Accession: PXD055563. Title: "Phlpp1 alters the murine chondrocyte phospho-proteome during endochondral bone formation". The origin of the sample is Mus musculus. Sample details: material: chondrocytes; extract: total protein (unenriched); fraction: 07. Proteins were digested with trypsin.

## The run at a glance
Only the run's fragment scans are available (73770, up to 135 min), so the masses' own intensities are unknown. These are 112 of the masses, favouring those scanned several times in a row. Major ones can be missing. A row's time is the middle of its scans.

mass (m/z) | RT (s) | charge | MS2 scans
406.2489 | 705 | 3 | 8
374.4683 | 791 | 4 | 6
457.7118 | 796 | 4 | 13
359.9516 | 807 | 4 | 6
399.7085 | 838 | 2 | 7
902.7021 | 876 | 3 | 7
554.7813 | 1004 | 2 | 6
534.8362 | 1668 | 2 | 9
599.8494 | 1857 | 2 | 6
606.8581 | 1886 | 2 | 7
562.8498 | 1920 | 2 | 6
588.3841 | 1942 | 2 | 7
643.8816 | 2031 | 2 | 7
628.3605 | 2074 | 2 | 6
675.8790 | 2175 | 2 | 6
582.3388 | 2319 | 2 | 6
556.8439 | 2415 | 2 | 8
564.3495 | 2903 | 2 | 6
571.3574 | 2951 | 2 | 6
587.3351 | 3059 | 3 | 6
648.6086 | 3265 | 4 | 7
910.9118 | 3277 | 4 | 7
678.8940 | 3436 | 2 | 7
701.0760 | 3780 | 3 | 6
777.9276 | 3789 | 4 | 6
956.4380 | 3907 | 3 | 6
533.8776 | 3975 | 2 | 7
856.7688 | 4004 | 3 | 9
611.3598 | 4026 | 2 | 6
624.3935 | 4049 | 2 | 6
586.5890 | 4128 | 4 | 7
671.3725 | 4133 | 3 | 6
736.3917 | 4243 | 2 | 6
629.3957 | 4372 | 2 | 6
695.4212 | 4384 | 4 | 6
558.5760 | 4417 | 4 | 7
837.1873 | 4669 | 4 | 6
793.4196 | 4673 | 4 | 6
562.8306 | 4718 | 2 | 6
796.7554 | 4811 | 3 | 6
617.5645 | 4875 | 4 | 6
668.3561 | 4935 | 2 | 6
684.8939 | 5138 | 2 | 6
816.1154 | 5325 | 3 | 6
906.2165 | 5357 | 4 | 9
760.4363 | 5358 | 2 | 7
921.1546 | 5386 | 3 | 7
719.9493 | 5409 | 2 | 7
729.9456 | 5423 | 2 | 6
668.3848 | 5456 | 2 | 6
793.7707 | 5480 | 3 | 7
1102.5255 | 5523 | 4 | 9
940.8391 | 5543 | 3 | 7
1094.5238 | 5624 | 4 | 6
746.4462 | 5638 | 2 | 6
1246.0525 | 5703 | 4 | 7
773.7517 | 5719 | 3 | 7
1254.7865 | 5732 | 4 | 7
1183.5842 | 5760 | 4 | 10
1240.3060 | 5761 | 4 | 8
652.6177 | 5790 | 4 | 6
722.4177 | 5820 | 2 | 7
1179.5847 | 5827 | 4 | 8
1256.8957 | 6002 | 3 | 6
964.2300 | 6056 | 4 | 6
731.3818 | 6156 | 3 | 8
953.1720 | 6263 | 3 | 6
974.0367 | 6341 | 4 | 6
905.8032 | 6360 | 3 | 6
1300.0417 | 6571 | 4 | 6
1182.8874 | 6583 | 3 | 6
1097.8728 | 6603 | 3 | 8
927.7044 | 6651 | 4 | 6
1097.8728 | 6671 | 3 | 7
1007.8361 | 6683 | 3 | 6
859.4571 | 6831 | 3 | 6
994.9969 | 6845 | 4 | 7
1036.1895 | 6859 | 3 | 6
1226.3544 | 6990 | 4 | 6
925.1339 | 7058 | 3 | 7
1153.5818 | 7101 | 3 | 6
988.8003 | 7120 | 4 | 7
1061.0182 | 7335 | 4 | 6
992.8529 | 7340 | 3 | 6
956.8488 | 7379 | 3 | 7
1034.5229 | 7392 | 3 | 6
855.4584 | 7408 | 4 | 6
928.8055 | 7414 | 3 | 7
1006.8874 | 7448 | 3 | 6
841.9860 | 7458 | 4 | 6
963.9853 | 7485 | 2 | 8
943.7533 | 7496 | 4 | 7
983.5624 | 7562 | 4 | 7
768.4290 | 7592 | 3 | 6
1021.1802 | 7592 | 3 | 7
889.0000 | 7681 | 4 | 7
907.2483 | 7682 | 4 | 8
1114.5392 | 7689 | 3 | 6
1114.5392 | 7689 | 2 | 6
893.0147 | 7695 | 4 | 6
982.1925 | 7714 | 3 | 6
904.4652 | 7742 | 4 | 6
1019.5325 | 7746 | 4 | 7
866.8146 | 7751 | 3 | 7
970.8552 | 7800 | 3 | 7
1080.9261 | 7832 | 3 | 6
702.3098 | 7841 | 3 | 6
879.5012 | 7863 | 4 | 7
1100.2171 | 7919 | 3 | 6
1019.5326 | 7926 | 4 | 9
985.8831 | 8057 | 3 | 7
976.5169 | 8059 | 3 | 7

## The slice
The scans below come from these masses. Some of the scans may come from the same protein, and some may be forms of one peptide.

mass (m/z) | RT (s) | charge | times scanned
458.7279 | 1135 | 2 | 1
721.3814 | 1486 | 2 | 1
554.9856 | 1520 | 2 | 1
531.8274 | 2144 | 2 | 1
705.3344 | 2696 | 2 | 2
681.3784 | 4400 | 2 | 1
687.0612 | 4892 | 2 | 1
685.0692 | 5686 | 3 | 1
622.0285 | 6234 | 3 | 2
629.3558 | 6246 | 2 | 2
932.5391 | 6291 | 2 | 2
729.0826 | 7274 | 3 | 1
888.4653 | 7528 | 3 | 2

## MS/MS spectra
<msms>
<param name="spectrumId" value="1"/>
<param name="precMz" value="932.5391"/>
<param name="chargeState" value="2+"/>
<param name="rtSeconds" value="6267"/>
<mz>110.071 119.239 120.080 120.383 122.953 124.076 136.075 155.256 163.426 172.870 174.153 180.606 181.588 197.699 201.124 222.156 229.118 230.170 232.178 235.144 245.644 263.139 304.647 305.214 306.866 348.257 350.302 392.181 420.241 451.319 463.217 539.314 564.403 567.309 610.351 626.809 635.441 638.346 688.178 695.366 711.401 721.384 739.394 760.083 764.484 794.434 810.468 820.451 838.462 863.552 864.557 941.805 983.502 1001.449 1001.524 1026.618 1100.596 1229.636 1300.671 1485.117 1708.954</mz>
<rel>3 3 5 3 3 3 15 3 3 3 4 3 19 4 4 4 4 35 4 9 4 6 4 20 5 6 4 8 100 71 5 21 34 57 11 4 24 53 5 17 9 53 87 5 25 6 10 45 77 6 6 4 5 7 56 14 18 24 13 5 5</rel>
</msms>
Match: (+304.21)-DFATVYVEAIK(+304.21), secure
Peak labels: 120.080 F immonium; 136.075 Y immonium; 201.124 internal TV; 229.118 internal VE; 235.144 internal VY-CO; 263.139 internal VY; 305.214 intact tag; 392.181 internal YVE; 420.241 b1; 451.319 y1; 463.217 internal YVEA; 539.314 a2; 564.403 y2; 567.309 b2; 610.351 a3; 635.441 y3; 638.346 b3; 711.401 a4; 721.384 b4-H2O; 739.394 b4; 764.484 y4; 810.468 a5; 820.451 b5-H2O; 838.462 b5; 863.552 y5; 864.557 y5 13C; 1001.524 b6; 1026.618 y6; 1100.596 b7; 1229.636 b8; 1300.671 b9

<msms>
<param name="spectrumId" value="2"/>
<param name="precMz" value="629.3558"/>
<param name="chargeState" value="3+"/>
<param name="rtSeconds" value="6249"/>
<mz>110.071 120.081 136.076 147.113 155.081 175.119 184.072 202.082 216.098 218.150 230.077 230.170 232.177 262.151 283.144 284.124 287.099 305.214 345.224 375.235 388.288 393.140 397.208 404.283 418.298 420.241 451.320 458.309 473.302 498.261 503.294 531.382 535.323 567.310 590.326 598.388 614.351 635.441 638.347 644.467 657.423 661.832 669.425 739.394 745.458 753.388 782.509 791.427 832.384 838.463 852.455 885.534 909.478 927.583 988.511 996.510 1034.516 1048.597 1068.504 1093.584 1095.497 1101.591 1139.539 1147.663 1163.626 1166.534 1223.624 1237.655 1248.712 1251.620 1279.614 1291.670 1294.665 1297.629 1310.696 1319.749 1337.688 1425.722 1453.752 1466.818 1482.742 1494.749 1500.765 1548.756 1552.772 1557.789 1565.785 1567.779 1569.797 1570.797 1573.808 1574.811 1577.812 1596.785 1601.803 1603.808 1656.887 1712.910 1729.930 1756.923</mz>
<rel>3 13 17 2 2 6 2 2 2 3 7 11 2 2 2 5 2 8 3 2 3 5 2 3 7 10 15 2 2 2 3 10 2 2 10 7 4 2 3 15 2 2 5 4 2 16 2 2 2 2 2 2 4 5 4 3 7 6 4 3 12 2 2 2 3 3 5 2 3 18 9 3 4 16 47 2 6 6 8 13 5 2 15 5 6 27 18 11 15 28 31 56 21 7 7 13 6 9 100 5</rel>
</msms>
Match: (+304.21)-DFATVYVEAIK(+304.21) and a sodium ion in place of a proton (+21.982 Da), position not fixed by the fragments, uncertain
Peak labels: 120.081 F immonium; 136.076 Y immonium; 305.214 intact tag; 420.241 b1; 451.320 y1; 567.310 b2; 635.441 y3; 638.347 b3; 739.394 b4; 838.463 b5; 885.534 y5; 1048.597 y6; 1147.663 y7; 1223.624 a8; 1248.712 y8; 1251.620 b8; 1319.749 y9; 1466.818 y10

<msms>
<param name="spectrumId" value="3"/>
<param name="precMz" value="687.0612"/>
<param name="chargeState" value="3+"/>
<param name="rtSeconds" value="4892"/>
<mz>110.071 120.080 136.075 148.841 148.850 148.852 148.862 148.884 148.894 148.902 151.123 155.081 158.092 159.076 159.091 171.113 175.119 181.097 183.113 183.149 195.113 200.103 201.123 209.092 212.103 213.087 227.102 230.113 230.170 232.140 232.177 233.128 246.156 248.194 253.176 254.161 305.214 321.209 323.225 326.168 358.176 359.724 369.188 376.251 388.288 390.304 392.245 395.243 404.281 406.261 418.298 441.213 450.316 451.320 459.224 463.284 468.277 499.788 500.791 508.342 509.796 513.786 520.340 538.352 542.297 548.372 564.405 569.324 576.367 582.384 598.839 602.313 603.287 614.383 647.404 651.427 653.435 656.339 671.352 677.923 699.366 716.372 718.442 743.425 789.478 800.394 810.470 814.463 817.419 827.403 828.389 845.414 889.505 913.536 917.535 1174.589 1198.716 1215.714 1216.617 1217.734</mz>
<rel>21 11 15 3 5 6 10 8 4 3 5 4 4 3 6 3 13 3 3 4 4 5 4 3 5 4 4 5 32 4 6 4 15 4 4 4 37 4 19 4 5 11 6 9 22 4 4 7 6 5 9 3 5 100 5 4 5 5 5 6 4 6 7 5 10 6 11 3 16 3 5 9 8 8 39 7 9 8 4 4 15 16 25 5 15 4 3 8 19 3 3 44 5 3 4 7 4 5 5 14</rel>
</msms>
Match: (+304.21)-SALAAAQTQVAEYK(+304.21), secure
Peak labels: 136.075 Y immonium; 305.214 intact tag; 392.245 b1; 451.320 y1; 463.284 b2; 548.372 a3; 576.367 b3; 614.383 y2; 647.404 b4; 718.442 b5; 743.425 y3; 789.478 b6; 814.463 y4; 913.536 y5; 917.535 b7

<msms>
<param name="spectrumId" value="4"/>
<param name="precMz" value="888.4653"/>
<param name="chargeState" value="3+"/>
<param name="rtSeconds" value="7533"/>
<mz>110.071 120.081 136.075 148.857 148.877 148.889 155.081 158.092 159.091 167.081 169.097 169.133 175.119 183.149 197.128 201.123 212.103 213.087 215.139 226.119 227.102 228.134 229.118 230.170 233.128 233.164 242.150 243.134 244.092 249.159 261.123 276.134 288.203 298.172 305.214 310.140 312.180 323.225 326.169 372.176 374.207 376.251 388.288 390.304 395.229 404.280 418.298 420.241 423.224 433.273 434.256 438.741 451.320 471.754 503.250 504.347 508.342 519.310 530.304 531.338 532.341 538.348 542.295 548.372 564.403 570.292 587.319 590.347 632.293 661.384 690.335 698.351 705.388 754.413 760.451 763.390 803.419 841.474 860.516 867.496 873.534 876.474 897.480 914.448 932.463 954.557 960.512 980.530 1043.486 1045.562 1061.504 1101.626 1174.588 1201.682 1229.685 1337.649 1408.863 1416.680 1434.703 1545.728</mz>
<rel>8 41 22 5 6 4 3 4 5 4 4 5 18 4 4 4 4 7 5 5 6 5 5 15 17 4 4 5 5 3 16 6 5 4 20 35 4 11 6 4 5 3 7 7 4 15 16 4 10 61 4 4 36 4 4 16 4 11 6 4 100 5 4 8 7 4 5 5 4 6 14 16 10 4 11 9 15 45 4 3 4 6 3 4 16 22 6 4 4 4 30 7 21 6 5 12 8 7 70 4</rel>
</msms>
Match: (+304.21)-QVPPDLFQPYIEEIC(+57.02)QNLR, secure
Peak labels: 120.081 F immonium; 136.075 Y immonium; 158.092 y1-NH3; 169.133 internal VP-CO; 175.119 y1; 197.128 internal VP; 201.123 internal DL-CO; 213.087 internal PD; 215.139 internal IE-CO; 226.119 internal QP; 228.134 internal NL; 229.118 internal DL; 233.128 internal PY-CO; 243.134 internal IE; 261.123 internal PY; 276.134 internal FQ; 288.203 y2; 305.214 intact tag; 310.140 internal PPD; 326.169 internal PDL; 372.176 internal IEE; 374.207 internal PYI; 423.224 internal PPDL; 433.273 b1; 503.250 internal PYIE; 504.347 a2; 530.304 y4; 532.341 b2; 570.292 internal PPDLF; 632.293 internal PYIEE; 690.335 y5; 698.351 internal PPDLFQ; 803.419 y6; 841.474 b5; 914.448 y7-H2O; 932.463 y7; 954.557 b6; 1043.486 y8-H2O; 1061.504 y8; 1101.626 b7; 1174.588 y9; 1201.682 a8; 1229.685 b8; 1337.649 y10; 1434.703 y11; 1545.728 y12-NH3

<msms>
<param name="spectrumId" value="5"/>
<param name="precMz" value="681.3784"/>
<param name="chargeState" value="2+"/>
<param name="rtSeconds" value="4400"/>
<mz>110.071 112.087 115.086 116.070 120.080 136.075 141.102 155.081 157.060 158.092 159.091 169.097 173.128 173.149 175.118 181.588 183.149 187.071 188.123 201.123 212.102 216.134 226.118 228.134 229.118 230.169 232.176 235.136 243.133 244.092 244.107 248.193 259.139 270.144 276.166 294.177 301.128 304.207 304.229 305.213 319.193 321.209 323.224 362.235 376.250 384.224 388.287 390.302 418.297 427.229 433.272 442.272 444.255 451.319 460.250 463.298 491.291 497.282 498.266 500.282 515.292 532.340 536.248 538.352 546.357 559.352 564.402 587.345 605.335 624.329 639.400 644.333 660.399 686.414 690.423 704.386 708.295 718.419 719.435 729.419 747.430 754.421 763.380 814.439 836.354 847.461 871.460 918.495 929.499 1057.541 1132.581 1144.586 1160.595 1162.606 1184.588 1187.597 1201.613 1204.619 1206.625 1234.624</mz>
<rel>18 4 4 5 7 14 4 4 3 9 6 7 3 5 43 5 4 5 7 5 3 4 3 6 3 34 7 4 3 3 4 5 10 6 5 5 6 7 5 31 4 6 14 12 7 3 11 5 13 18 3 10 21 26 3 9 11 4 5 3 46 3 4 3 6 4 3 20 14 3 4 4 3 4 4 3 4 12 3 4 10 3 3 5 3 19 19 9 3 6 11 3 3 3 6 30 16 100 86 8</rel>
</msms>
Match: (+304.21)-WGGLEAPATR, secure
Peak labels: 112.087 R-NH3 immonium; 158.092 y1-NH3; 159.091 W immonium; 175.118 y1; 228.134 internal GGL; 259.139 y2-NH3; 270.144 internal PAT; 276.166 y2; 305.213 intact tag; 427.229 y4-NH3; 444.255 y4; 463.298 a1; 491.291 b1; 497.282 y5-H2O; 498.266 y5-NH3; 515.292 y5; 605.335 b3; 644.333 y6; 690.423 a4; 718.419 b4; 814.439 y8; 847.461 b5; 871.460 y9; 918.495 b6

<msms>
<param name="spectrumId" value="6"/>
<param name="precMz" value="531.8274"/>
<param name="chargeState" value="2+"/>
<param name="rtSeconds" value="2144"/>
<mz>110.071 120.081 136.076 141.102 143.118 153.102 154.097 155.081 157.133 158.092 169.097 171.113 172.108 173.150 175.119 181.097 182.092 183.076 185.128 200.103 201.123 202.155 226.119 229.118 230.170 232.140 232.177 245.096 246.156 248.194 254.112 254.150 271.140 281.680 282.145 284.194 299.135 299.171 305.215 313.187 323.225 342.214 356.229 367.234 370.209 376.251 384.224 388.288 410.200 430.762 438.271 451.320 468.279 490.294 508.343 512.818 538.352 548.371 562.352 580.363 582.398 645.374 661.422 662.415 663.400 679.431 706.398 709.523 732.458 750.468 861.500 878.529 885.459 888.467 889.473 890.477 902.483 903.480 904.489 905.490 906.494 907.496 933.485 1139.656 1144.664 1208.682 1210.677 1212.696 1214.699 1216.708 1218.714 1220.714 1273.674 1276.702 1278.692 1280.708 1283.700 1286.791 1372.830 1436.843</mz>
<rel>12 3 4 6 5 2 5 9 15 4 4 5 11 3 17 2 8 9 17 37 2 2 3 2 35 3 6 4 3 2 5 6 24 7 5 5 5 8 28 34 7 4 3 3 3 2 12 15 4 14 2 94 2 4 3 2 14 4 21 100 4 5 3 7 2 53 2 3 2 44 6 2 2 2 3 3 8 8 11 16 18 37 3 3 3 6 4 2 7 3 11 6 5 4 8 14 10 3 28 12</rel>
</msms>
Match: IAQAVEK(+304.21), secure
Peak labels: 143.118 internal AV-CO; 157.133 a2; 171.113 internal AV; 172.108 internal AQ-CO; 185.128 b2; 200.103 internal AQ; 201.123 internal VE-CO; 229.118 internal VE; 271.140 internal AQA; 299.171 internal QAV; 305.215 intact tag; 313.187 b3; 356.229 a4; 370.209 internal AQAV; 384.224 b4; 430.762 y5-H2O++; 451.320 y1; 562.352 y2-H2O; 580.363 y2; 661.422 y3-H2O; 679.431 y3; 732.458 y4-H2O; 750.468 y4; 861.500 y5-NH3; 878.529 y5

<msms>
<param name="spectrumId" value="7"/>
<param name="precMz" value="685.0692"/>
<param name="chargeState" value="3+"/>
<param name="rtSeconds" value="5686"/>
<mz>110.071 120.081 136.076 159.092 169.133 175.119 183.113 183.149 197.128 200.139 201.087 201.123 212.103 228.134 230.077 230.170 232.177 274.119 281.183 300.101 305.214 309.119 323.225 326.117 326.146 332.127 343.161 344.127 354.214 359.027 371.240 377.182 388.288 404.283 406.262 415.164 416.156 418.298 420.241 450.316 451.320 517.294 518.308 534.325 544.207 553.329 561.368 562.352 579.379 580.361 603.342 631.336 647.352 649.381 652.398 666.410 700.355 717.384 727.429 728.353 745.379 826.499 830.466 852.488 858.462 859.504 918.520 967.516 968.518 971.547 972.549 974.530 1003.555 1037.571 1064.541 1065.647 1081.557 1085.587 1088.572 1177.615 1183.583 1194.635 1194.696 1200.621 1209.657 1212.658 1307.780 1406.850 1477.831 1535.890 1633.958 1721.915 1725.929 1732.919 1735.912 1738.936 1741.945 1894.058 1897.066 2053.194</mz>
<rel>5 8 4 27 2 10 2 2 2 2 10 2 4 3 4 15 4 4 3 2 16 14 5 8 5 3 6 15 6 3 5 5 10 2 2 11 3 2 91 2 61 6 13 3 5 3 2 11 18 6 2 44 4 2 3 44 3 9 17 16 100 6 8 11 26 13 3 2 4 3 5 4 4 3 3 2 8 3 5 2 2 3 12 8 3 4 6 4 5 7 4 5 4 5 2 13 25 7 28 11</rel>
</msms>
Match: (+304.21)-DK(+304.21)INDLVEFPVR, secure
Peak labels: 120.081 F immonium; 175.119 y1; 305.214 intact tag; 354.214 y3-NH3; 371.240 y3; 420.241 b1; 518.308 y4; 647.352 y5; 859.504 y7; 974.530 y8; 1088.572 y9; 1194.696 b5; 1307.780 b6; 1406.850 b7; 1535.890 b8; 1633.958 y11; 2053.194 precursor
Probable second peptide in the scan: (+304.21)-DPNNLLNDWSQK(+304.21) [z=3] - 451.320 y1; 517.294 b2; 579.379 y2; 631.336 b3; 666.410 y3; 745.379 b4; 852.488 y4; 858.462 b5; 967.516 y5; 971.547 b6; 1081.557 y6; 1085.587 b7; 1194.635 y7; 1200.621 b8

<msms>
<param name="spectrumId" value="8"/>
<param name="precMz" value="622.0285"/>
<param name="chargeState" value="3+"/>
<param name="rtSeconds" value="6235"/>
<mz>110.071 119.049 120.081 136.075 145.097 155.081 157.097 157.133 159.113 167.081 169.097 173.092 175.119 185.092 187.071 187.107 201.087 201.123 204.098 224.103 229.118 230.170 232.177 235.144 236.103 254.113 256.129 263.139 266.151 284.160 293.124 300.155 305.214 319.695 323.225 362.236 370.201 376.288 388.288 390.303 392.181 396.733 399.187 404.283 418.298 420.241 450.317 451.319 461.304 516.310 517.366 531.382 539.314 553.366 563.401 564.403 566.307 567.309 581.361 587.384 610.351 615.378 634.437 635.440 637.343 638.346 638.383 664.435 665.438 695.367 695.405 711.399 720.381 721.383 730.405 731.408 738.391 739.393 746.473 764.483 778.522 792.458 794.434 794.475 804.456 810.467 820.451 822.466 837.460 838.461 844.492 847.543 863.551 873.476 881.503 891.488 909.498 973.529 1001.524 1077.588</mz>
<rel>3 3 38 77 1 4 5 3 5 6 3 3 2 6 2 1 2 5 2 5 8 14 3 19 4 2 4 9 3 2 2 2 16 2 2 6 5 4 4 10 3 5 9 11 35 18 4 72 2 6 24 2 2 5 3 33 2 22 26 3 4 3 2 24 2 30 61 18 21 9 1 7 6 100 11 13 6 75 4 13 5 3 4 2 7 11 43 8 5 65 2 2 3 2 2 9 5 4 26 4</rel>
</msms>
Same neutral mass as scan 1, in a different charge state. Recurring here: scan 1's b4, b5, b6, y1, y2, y3, y4 and y5.
Match: (+304.21)-DFATVYVEAIK(+304.21), secure
Peak labels: 120.081 F immonium; 136.075 Y immonium; 145.097 internal AT-CO; 155.081 internal AT-H2O; 173.092 internal AT; 201.087 internal EA; 201.123 internal TV; 229.118 internal VE; 235.144 internal VY-CO; 263.139 internal VY; 300.155 internal VEA; 305.214 intact tag; 392.181 internal YVE; 420.241 b1; 451.319 y1; 539.314 a2; 564.403 y2; 567.309 b2; 610.351 a3; 635.440 y3; 638.346 b3; 711.399 a4; 721.383 b4-H2O; 739.393 b4; 746.473 y4-H2O; 764.483 y4; 810.467 a5; 820.451 b5-H2O; 838.461 b5; 863.551 y5; 973.529 a6; 1001.524 b6

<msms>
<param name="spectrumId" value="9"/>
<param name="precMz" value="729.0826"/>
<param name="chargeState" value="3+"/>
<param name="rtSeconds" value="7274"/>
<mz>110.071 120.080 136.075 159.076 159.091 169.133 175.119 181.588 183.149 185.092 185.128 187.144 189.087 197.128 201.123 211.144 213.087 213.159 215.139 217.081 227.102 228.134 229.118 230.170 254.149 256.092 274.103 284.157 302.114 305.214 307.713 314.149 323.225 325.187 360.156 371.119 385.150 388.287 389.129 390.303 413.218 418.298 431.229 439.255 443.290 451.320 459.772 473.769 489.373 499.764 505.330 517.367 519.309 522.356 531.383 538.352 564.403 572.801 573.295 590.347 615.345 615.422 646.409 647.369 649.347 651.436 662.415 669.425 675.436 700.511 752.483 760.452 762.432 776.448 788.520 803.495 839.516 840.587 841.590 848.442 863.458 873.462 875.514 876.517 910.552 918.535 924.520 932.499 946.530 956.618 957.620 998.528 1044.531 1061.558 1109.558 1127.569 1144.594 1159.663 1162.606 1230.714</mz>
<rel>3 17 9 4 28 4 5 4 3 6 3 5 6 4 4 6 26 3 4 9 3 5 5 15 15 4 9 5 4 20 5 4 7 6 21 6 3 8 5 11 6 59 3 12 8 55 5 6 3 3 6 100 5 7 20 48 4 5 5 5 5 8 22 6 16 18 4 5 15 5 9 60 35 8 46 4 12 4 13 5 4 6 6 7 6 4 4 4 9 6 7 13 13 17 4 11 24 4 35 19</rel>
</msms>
Match: (+304.21)-LLDNWDTLASTLSK(+304.21), secure
Peak labels: 159.091 W immonium; 305.214 intact tag; 390.303 a1; 418.298 b1; 451.320 y1; 531.383 b2; 538.352 y2; 646.409 b3; 651.436 y3; 752.483 y4; 760.452 b4; 839.516 y5; 910.552 y6; 918.535 a5; 946.530 b5; 1044.531 b6-NH3; 1061.558 b6; 1144.594 b7-H2O; 1162.606 b7

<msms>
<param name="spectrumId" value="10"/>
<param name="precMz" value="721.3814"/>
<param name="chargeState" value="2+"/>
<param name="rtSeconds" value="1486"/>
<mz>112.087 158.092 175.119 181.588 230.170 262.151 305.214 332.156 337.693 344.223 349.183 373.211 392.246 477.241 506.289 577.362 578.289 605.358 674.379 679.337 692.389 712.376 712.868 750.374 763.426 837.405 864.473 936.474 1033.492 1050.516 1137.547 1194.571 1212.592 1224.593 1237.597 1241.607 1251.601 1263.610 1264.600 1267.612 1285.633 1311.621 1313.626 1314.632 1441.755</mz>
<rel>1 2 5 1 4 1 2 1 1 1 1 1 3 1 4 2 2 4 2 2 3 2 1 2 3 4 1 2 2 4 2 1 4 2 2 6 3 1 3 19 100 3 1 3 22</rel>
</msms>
Match: (+304.21)-SNVSATTQSSR, secure
Peak labels: 112.087 R-NH3 immonium; 158.092 y1-NH3; 175.119 y1; 262.151 y2; 305.214 intact tag; 332.156 y3-NH3; 349.183 y3; 392.246 b1; 477.241 y4; 506.289 b2; 577.362 a3; 578.289 y5; 605.358 b3; 674.379 b4-H2O; 679.337 y6; 692.389 b4; 712.376 precursor-H2O++; 712.868 precursor-NH3++; 750.374 y7; 763.426 b5; 837.405 y8; 864.473 b6; 936.474 y9; 1033.492 y10-NH3; 1050.516 y10; 1441.755 precursor

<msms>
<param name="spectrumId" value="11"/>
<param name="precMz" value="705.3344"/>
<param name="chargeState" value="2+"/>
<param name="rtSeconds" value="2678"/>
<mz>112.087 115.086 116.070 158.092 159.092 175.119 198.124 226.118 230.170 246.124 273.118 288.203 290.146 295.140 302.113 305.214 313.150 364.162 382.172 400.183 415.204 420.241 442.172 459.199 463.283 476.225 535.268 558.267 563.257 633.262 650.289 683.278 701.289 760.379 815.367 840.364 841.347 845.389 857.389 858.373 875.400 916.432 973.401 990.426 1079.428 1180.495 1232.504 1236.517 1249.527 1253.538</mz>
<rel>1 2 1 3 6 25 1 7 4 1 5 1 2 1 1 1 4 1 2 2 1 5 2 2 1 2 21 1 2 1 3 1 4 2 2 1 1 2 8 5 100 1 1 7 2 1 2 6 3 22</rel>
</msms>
Match: (+304.21)-DDPQSSWDR, secure
Peak labels: 112.087 R-NH3 immonium; 158.092 y1-NH3; 159.092 W immonium; 175.119 y1; 198.124 internal PQ-CO; 226.118 internal PQ; 273.118 y2-NH3; 290.146 y2; 295.140 internal PQS-H2O; 302.113 internal WD; 305.214 intact tag; 313.150 internal PQS; 400.183 internal PQSS; 420.241 b1; 459.199 y3-NH3; 476.225 y3; 535.268 b2; 563.257 y4; 633.262 y5-NH3; 650.289 y5; 701.289 internal PQSSWD; 760.379 b4; 857.389 y7-H2O; 858.373 y7-NH3; 875.400 y7; 916.432 b6-H2O; 973.401 y8-NH3; 990.426 y8

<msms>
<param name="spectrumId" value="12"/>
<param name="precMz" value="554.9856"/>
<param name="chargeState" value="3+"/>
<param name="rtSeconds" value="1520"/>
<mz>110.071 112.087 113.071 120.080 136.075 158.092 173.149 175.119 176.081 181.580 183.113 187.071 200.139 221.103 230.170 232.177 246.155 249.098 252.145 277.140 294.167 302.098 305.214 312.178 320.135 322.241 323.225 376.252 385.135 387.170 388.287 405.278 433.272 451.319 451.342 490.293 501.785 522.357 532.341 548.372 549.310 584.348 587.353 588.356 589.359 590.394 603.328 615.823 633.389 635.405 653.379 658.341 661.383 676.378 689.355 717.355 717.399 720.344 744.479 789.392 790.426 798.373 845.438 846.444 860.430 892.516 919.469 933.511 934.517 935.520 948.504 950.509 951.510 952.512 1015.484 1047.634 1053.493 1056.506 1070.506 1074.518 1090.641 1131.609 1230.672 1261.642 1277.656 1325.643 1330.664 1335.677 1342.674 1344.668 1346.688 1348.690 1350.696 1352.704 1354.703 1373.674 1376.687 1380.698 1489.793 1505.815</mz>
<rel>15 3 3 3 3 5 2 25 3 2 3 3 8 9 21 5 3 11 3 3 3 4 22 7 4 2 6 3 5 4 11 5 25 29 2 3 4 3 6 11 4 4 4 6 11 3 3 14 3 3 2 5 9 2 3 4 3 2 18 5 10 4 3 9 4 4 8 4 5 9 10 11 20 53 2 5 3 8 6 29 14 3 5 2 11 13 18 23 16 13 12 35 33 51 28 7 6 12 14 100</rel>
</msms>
Match: (+304.21)-QVEEEHRK(+304.21), probable
Peak labels: 110.071 H immonium; 112.087 R-NH3 immonium; 305.214 intact tag; 405.278 a1; 433.272 b1; 451.319 y1; 501.785 y5++; 532.341 b2; 549.310 precursor-NH3+++; 590.394 y2-NH3; 633.389 a3; 661.383 b3; 744.479 y3; 790.426 b4; 919.469 b5; 1131.609 y6; 1230.672 y7

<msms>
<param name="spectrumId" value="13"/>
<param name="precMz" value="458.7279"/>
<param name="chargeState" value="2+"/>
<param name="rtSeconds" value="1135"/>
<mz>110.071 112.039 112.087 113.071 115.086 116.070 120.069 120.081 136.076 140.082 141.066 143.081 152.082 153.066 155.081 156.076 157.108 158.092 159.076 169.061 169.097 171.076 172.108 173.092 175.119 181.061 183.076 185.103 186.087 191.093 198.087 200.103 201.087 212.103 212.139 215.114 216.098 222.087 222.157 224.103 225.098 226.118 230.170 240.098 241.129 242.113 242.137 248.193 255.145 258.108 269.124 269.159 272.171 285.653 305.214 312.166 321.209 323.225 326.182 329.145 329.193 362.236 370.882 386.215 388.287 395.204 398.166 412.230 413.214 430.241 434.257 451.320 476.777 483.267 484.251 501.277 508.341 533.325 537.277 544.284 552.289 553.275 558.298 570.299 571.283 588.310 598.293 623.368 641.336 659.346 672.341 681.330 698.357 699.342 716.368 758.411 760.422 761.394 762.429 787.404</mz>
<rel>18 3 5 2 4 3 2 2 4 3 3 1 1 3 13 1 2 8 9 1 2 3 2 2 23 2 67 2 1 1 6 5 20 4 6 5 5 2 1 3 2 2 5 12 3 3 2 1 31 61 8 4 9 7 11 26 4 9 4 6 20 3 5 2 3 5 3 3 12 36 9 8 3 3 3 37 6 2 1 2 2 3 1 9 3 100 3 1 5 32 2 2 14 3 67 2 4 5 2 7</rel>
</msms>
Match: (+42.01)-SAGASATGPR, secure
Peak labels: 112.087 R-NH3 immonium; 141.066 internal AS-H2O; 155.081 internal GP; 157.108 y1-H2O; 158.092 y1-NH3; 159.076 internal AS; 173.092 a2; 175.119 y1; 183.076 b2-H2O; 198.087 internal GAS-H2O; 200.103 internal AGA; 201.087 b2; 216.098 internal GAS; 240.098 b3-H2O; 242.137 y5-H2O++; 255.145 y2-NH3; 258.108 b3; 272.171 y2; 285.653 y6-H2O++; 312.166 y3-NH3; 329.145 b4; 329.193 y3; 398.166 b5-H2O; 412.230 y4-H2O; 413.214 y4-NH3; 430.241 y4; 483.267 y5-H2O; 484.251 y5-NH3; 501.277 y5; 570.299 y6-H2O; 571.283 y6-NH3; 588.310 y6; 641.336 y7-H2O; 659.346 y7; 698.357 y8-H2O; 699.342 y8-NH3; 716.368 y8; 787.404 y9

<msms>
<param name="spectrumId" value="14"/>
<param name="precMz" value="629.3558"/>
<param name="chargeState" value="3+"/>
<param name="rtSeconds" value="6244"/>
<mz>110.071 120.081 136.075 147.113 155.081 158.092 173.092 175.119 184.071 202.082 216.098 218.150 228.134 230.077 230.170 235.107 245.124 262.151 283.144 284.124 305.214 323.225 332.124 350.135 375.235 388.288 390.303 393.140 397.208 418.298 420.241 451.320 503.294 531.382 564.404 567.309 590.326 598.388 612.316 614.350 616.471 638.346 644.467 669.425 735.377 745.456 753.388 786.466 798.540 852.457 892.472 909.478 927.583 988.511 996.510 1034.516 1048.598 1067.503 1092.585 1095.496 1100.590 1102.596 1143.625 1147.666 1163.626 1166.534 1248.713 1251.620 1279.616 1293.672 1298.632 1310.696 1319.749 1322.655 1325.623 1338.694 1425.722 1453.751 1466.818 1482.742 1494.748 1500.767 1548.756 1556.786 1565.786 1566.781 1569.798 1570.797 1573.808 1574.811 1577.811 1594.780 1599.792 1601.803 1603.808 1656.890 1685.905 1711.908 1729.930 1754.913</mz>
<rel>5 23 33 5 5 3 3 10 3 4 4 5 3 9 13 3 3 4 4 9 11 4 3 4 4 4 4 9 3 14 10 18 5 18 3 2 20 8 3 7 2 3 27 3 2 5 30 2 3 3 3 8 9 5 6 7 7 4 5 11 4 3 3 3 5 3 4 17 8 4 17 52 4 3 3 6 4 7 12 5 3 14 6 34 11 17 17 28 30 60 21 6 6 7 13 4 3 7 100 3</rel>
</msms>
Match: (+304.21)-DFATVYVEAIK(+304.21) and a sodium ion in place of a proton (+21.982 Da), position not fixed by the fragments, uncertain
Peak labels: 120.081 F immonium; 136.075 Y immonium; 305.214 intact tag; 420.241 b1; 451.320 y1; 564.404 y2; 567.309 b2; 638.346 b3; 786.466 y4; 1048.598 y6; 1100.590 b7; 1147.666 y7; 1248.713 y8; 1251.620 b8; 1319.749 y9; 1322.655 b9; 1466.818 y10

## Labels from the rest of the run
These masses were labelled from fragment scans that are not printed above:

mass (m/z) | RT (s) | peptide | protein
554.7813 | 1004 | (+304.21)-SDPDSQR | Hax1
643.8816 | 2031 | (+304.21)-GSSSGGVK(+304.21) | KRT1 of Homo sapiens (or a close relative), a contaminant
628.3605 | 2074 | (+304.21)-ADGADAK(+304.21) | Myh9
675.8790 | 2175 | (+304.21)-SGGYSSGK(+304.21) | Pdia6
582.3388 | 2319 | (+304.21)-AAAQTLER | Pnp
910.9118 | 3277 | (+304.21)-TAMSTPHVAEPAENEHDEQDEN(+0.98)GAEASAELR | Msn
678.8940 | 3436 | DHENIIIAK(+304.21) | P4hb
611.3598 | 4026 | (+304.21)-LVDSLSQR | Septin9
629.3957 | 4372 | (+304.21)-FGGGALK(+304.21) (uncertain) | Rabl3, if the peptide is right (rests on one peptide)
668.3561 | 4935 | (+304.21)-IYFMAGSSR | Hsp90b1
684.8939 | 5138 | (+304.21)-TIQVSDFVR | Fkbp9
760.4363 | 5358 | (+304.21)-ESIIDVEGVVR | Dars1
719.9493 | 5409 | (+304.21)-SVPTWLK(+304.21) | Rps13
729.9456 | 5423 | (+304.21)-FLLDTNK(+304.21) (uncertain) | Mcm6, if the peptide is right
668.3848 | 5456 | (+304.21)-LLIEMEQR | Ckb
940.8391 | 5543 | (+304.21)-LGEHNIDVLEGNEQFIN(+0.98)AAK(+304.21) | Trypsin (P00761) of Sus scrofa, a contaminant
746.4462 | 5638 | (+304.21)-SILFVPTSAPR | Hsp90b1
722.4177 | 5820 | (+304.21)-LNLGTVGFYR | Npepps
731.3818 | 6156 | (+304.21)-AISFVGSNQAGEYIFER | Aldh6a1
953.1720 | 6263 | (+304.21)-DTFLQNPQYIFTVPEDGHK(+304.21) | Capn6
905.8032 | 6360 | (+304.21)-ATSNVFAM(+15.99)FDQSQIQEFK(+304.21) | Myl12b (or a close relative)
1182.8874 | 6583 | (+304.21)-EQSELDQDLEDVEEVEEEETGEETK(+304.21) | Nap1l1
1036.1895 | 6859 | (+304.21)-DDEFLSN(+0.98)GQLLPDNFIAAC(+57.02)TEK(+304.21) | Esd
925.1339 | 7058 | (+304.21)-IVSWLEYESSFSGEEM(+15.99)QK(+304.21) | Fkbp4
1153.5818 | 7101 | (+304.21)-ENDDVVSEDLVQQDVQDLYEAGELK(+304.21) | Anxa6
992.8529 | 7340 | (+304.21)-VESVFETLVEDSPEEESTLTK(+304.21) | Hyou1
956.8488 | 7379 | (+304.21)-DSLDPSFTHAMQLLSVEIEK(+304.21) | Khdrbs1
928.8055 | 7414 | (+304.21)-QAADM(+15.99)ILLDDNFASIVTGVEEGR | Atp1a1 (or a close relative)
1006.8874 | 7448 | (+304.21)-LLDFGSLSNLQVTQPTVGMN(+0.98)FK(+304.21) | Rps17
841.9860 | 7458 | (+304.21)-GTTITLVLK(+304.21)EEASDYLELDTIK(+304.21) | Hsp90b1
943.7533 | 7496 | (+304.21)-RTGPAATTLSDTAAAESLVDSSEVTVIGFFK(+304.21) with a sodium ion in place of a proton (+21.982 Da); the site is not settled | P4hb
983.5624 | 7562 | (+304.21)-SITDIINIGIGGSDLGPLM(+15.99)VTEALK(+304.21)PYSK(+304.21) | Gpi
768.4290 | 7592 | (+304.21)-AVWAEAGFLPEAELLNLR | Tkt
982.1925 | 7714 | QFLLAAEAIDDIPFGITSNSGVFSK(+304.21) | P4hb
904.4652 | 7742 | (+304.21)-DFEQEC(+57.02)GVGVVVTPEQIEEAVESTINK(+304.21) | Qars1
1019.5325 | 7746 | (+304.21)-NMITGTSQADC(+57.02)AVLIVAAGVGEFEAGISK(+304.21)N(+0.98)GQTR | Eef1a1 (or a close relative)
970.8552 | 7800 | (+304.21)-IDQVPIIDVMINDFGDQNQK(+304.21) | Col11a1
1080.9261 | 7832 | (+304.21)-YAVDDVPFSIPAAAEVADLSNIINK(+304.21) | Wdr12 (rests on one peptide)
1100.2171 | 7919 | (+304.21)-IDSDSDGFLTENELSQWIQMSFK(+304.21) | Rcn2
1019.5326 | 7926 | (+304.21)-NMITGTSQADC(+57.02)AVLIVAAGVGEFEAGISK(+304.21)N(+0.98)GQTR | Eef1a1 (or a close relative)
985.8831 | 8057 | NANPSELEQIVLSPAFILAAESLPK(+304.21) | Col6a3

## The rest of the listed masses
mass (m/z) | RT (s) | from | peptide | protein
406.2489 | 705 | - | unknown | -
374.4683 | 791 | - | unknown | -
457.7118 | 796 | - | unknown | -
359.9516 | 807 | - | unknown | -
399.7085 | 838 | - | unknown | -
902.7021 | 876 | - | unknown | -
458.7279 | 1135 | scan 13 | (+42.01)-SAGASATGPR | Usp19
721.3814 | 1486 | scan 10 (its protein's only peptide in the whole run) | (+304.21)-SNVSATTQSSR | Atm (rests on one peptide)
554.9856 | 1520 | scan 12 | (+304.21)-QVEEEHRK(+304.21) | Golim4
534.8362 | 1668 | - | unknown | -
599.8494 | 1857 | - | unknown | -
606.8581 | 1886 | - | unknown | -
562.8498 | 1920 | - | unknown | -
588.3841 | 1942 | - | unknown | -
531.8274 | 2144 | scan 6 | IAQAVEK(+304.21) | Eno3
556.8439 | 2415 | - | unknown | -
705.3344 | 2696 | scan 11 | (+304.21)-DDPQSSWDR | APOA1 of Bos taurus, a contaminant
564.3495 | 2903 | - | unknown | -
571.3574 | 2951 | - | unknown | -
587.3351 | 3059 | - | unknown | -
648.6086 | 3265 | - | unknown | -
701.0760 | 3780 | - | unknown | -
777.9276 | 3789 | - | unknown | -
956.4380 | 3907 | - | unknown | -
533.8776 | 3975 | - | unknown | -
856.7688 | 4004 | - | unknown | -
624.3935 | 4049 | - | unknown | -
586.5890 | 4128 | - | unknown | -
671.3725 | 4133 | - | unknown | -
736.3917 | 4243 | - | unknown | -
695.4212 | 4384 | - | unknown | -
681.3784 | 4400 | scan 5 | (+304.21)-WGGLEAPATR | Usp19
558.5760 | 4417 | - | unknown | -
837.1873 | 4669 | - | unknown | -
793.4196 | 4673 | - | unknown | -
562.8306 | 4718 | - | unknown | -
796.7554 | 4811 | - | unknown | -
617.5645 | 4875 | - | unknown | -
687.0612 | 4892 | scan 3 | (+304.21)-SALAAAQTQVAEYK(+304.21) | Golim4
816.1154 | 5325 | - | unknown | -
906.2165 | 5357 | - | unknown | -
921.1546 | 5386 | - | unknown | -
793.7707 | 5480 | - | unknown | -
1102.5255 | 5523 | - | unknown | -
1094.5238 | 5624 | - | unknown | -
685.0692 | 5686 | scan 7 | (+304.21)-DK(+304.21)INDLVEFPVR | Usp19
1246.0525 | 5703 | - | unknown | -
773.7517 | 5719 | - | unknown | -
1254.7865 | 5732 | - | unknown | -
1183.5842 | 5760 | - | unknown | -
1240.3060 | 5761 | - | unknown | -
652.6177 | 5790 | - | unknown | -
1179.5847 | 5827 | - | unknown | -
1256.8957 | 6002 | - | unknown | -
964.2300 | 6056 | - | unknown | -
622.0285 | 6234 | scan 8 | (+304.21)-DFATVYVEAIK(+304.21) | APOA1 of Bos taurus, a contaminant
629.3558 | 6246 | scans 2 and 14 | (+304.21)-DFATVYVEAIK(+304.21) with a sodium ion in place of a proton (+21.982 Da) (unlocalised) (only a guess) | APOA1 of Bos taurus, a contaminant, if the peptide is right
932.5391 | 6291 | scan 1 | (+304.21)-DFATVYVEAIK(+304.21) | APOA1 of Bos taurus, a contaminant
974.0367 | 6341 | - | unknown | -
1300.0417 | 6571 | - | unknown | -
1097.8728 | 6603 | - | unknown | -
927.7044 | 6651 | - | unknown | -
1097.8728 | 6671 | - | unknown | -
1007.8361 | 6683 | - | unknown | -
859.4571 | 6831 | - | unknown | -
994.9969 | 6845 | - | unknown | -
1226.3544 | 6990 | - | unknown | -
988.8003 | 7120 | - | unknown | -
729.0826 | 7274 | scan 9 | (+304.21)-LLDNWDTLASTLSK(+304.21) | APOA1 of Bos taurus, a contaminant
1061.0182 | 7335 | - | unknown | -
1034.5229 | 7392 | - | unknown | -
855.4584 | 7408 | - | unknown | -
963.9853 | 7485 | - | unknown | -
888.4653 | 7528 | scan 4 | (+304.21)-QVPPDLFQPYIEEIC(+57.02)QNLR | Grk2
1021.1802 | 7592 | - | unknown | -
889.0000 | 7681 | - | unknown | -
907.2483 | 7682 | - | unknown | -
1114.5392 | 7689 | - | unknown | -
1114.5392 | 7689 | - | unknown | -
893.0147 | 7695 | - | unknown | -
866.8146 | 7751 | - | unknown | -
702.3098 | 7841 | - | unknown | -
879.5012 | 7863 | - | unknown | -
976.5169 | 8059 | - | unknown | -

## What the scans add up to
- Scans 1, 8, 9 and 11: 3 peptides of Apolipoprotein A-I (APOA1, P15497, Bos taurus), a common contaminant. These scans cover residues 25-33, 36-46 and 69-82 of its 265 residues. Scans 2 and 14 may belong here too.
- Scans 3 and 12: 2 peptides of Golgi integral membrane protein 4 (Golim4, D3YVW2). These scans cover residues 222-235 and 326-333 of its 683 residues.
- Scans 5, 7 and 13: 3 peptides of Ubiquitin carboxyl-terminal hydrolase 19 (Usp19, Q3UJD6). These scans cover residues 2-11, 420-429 and 1161-1172 of its 1360 residues.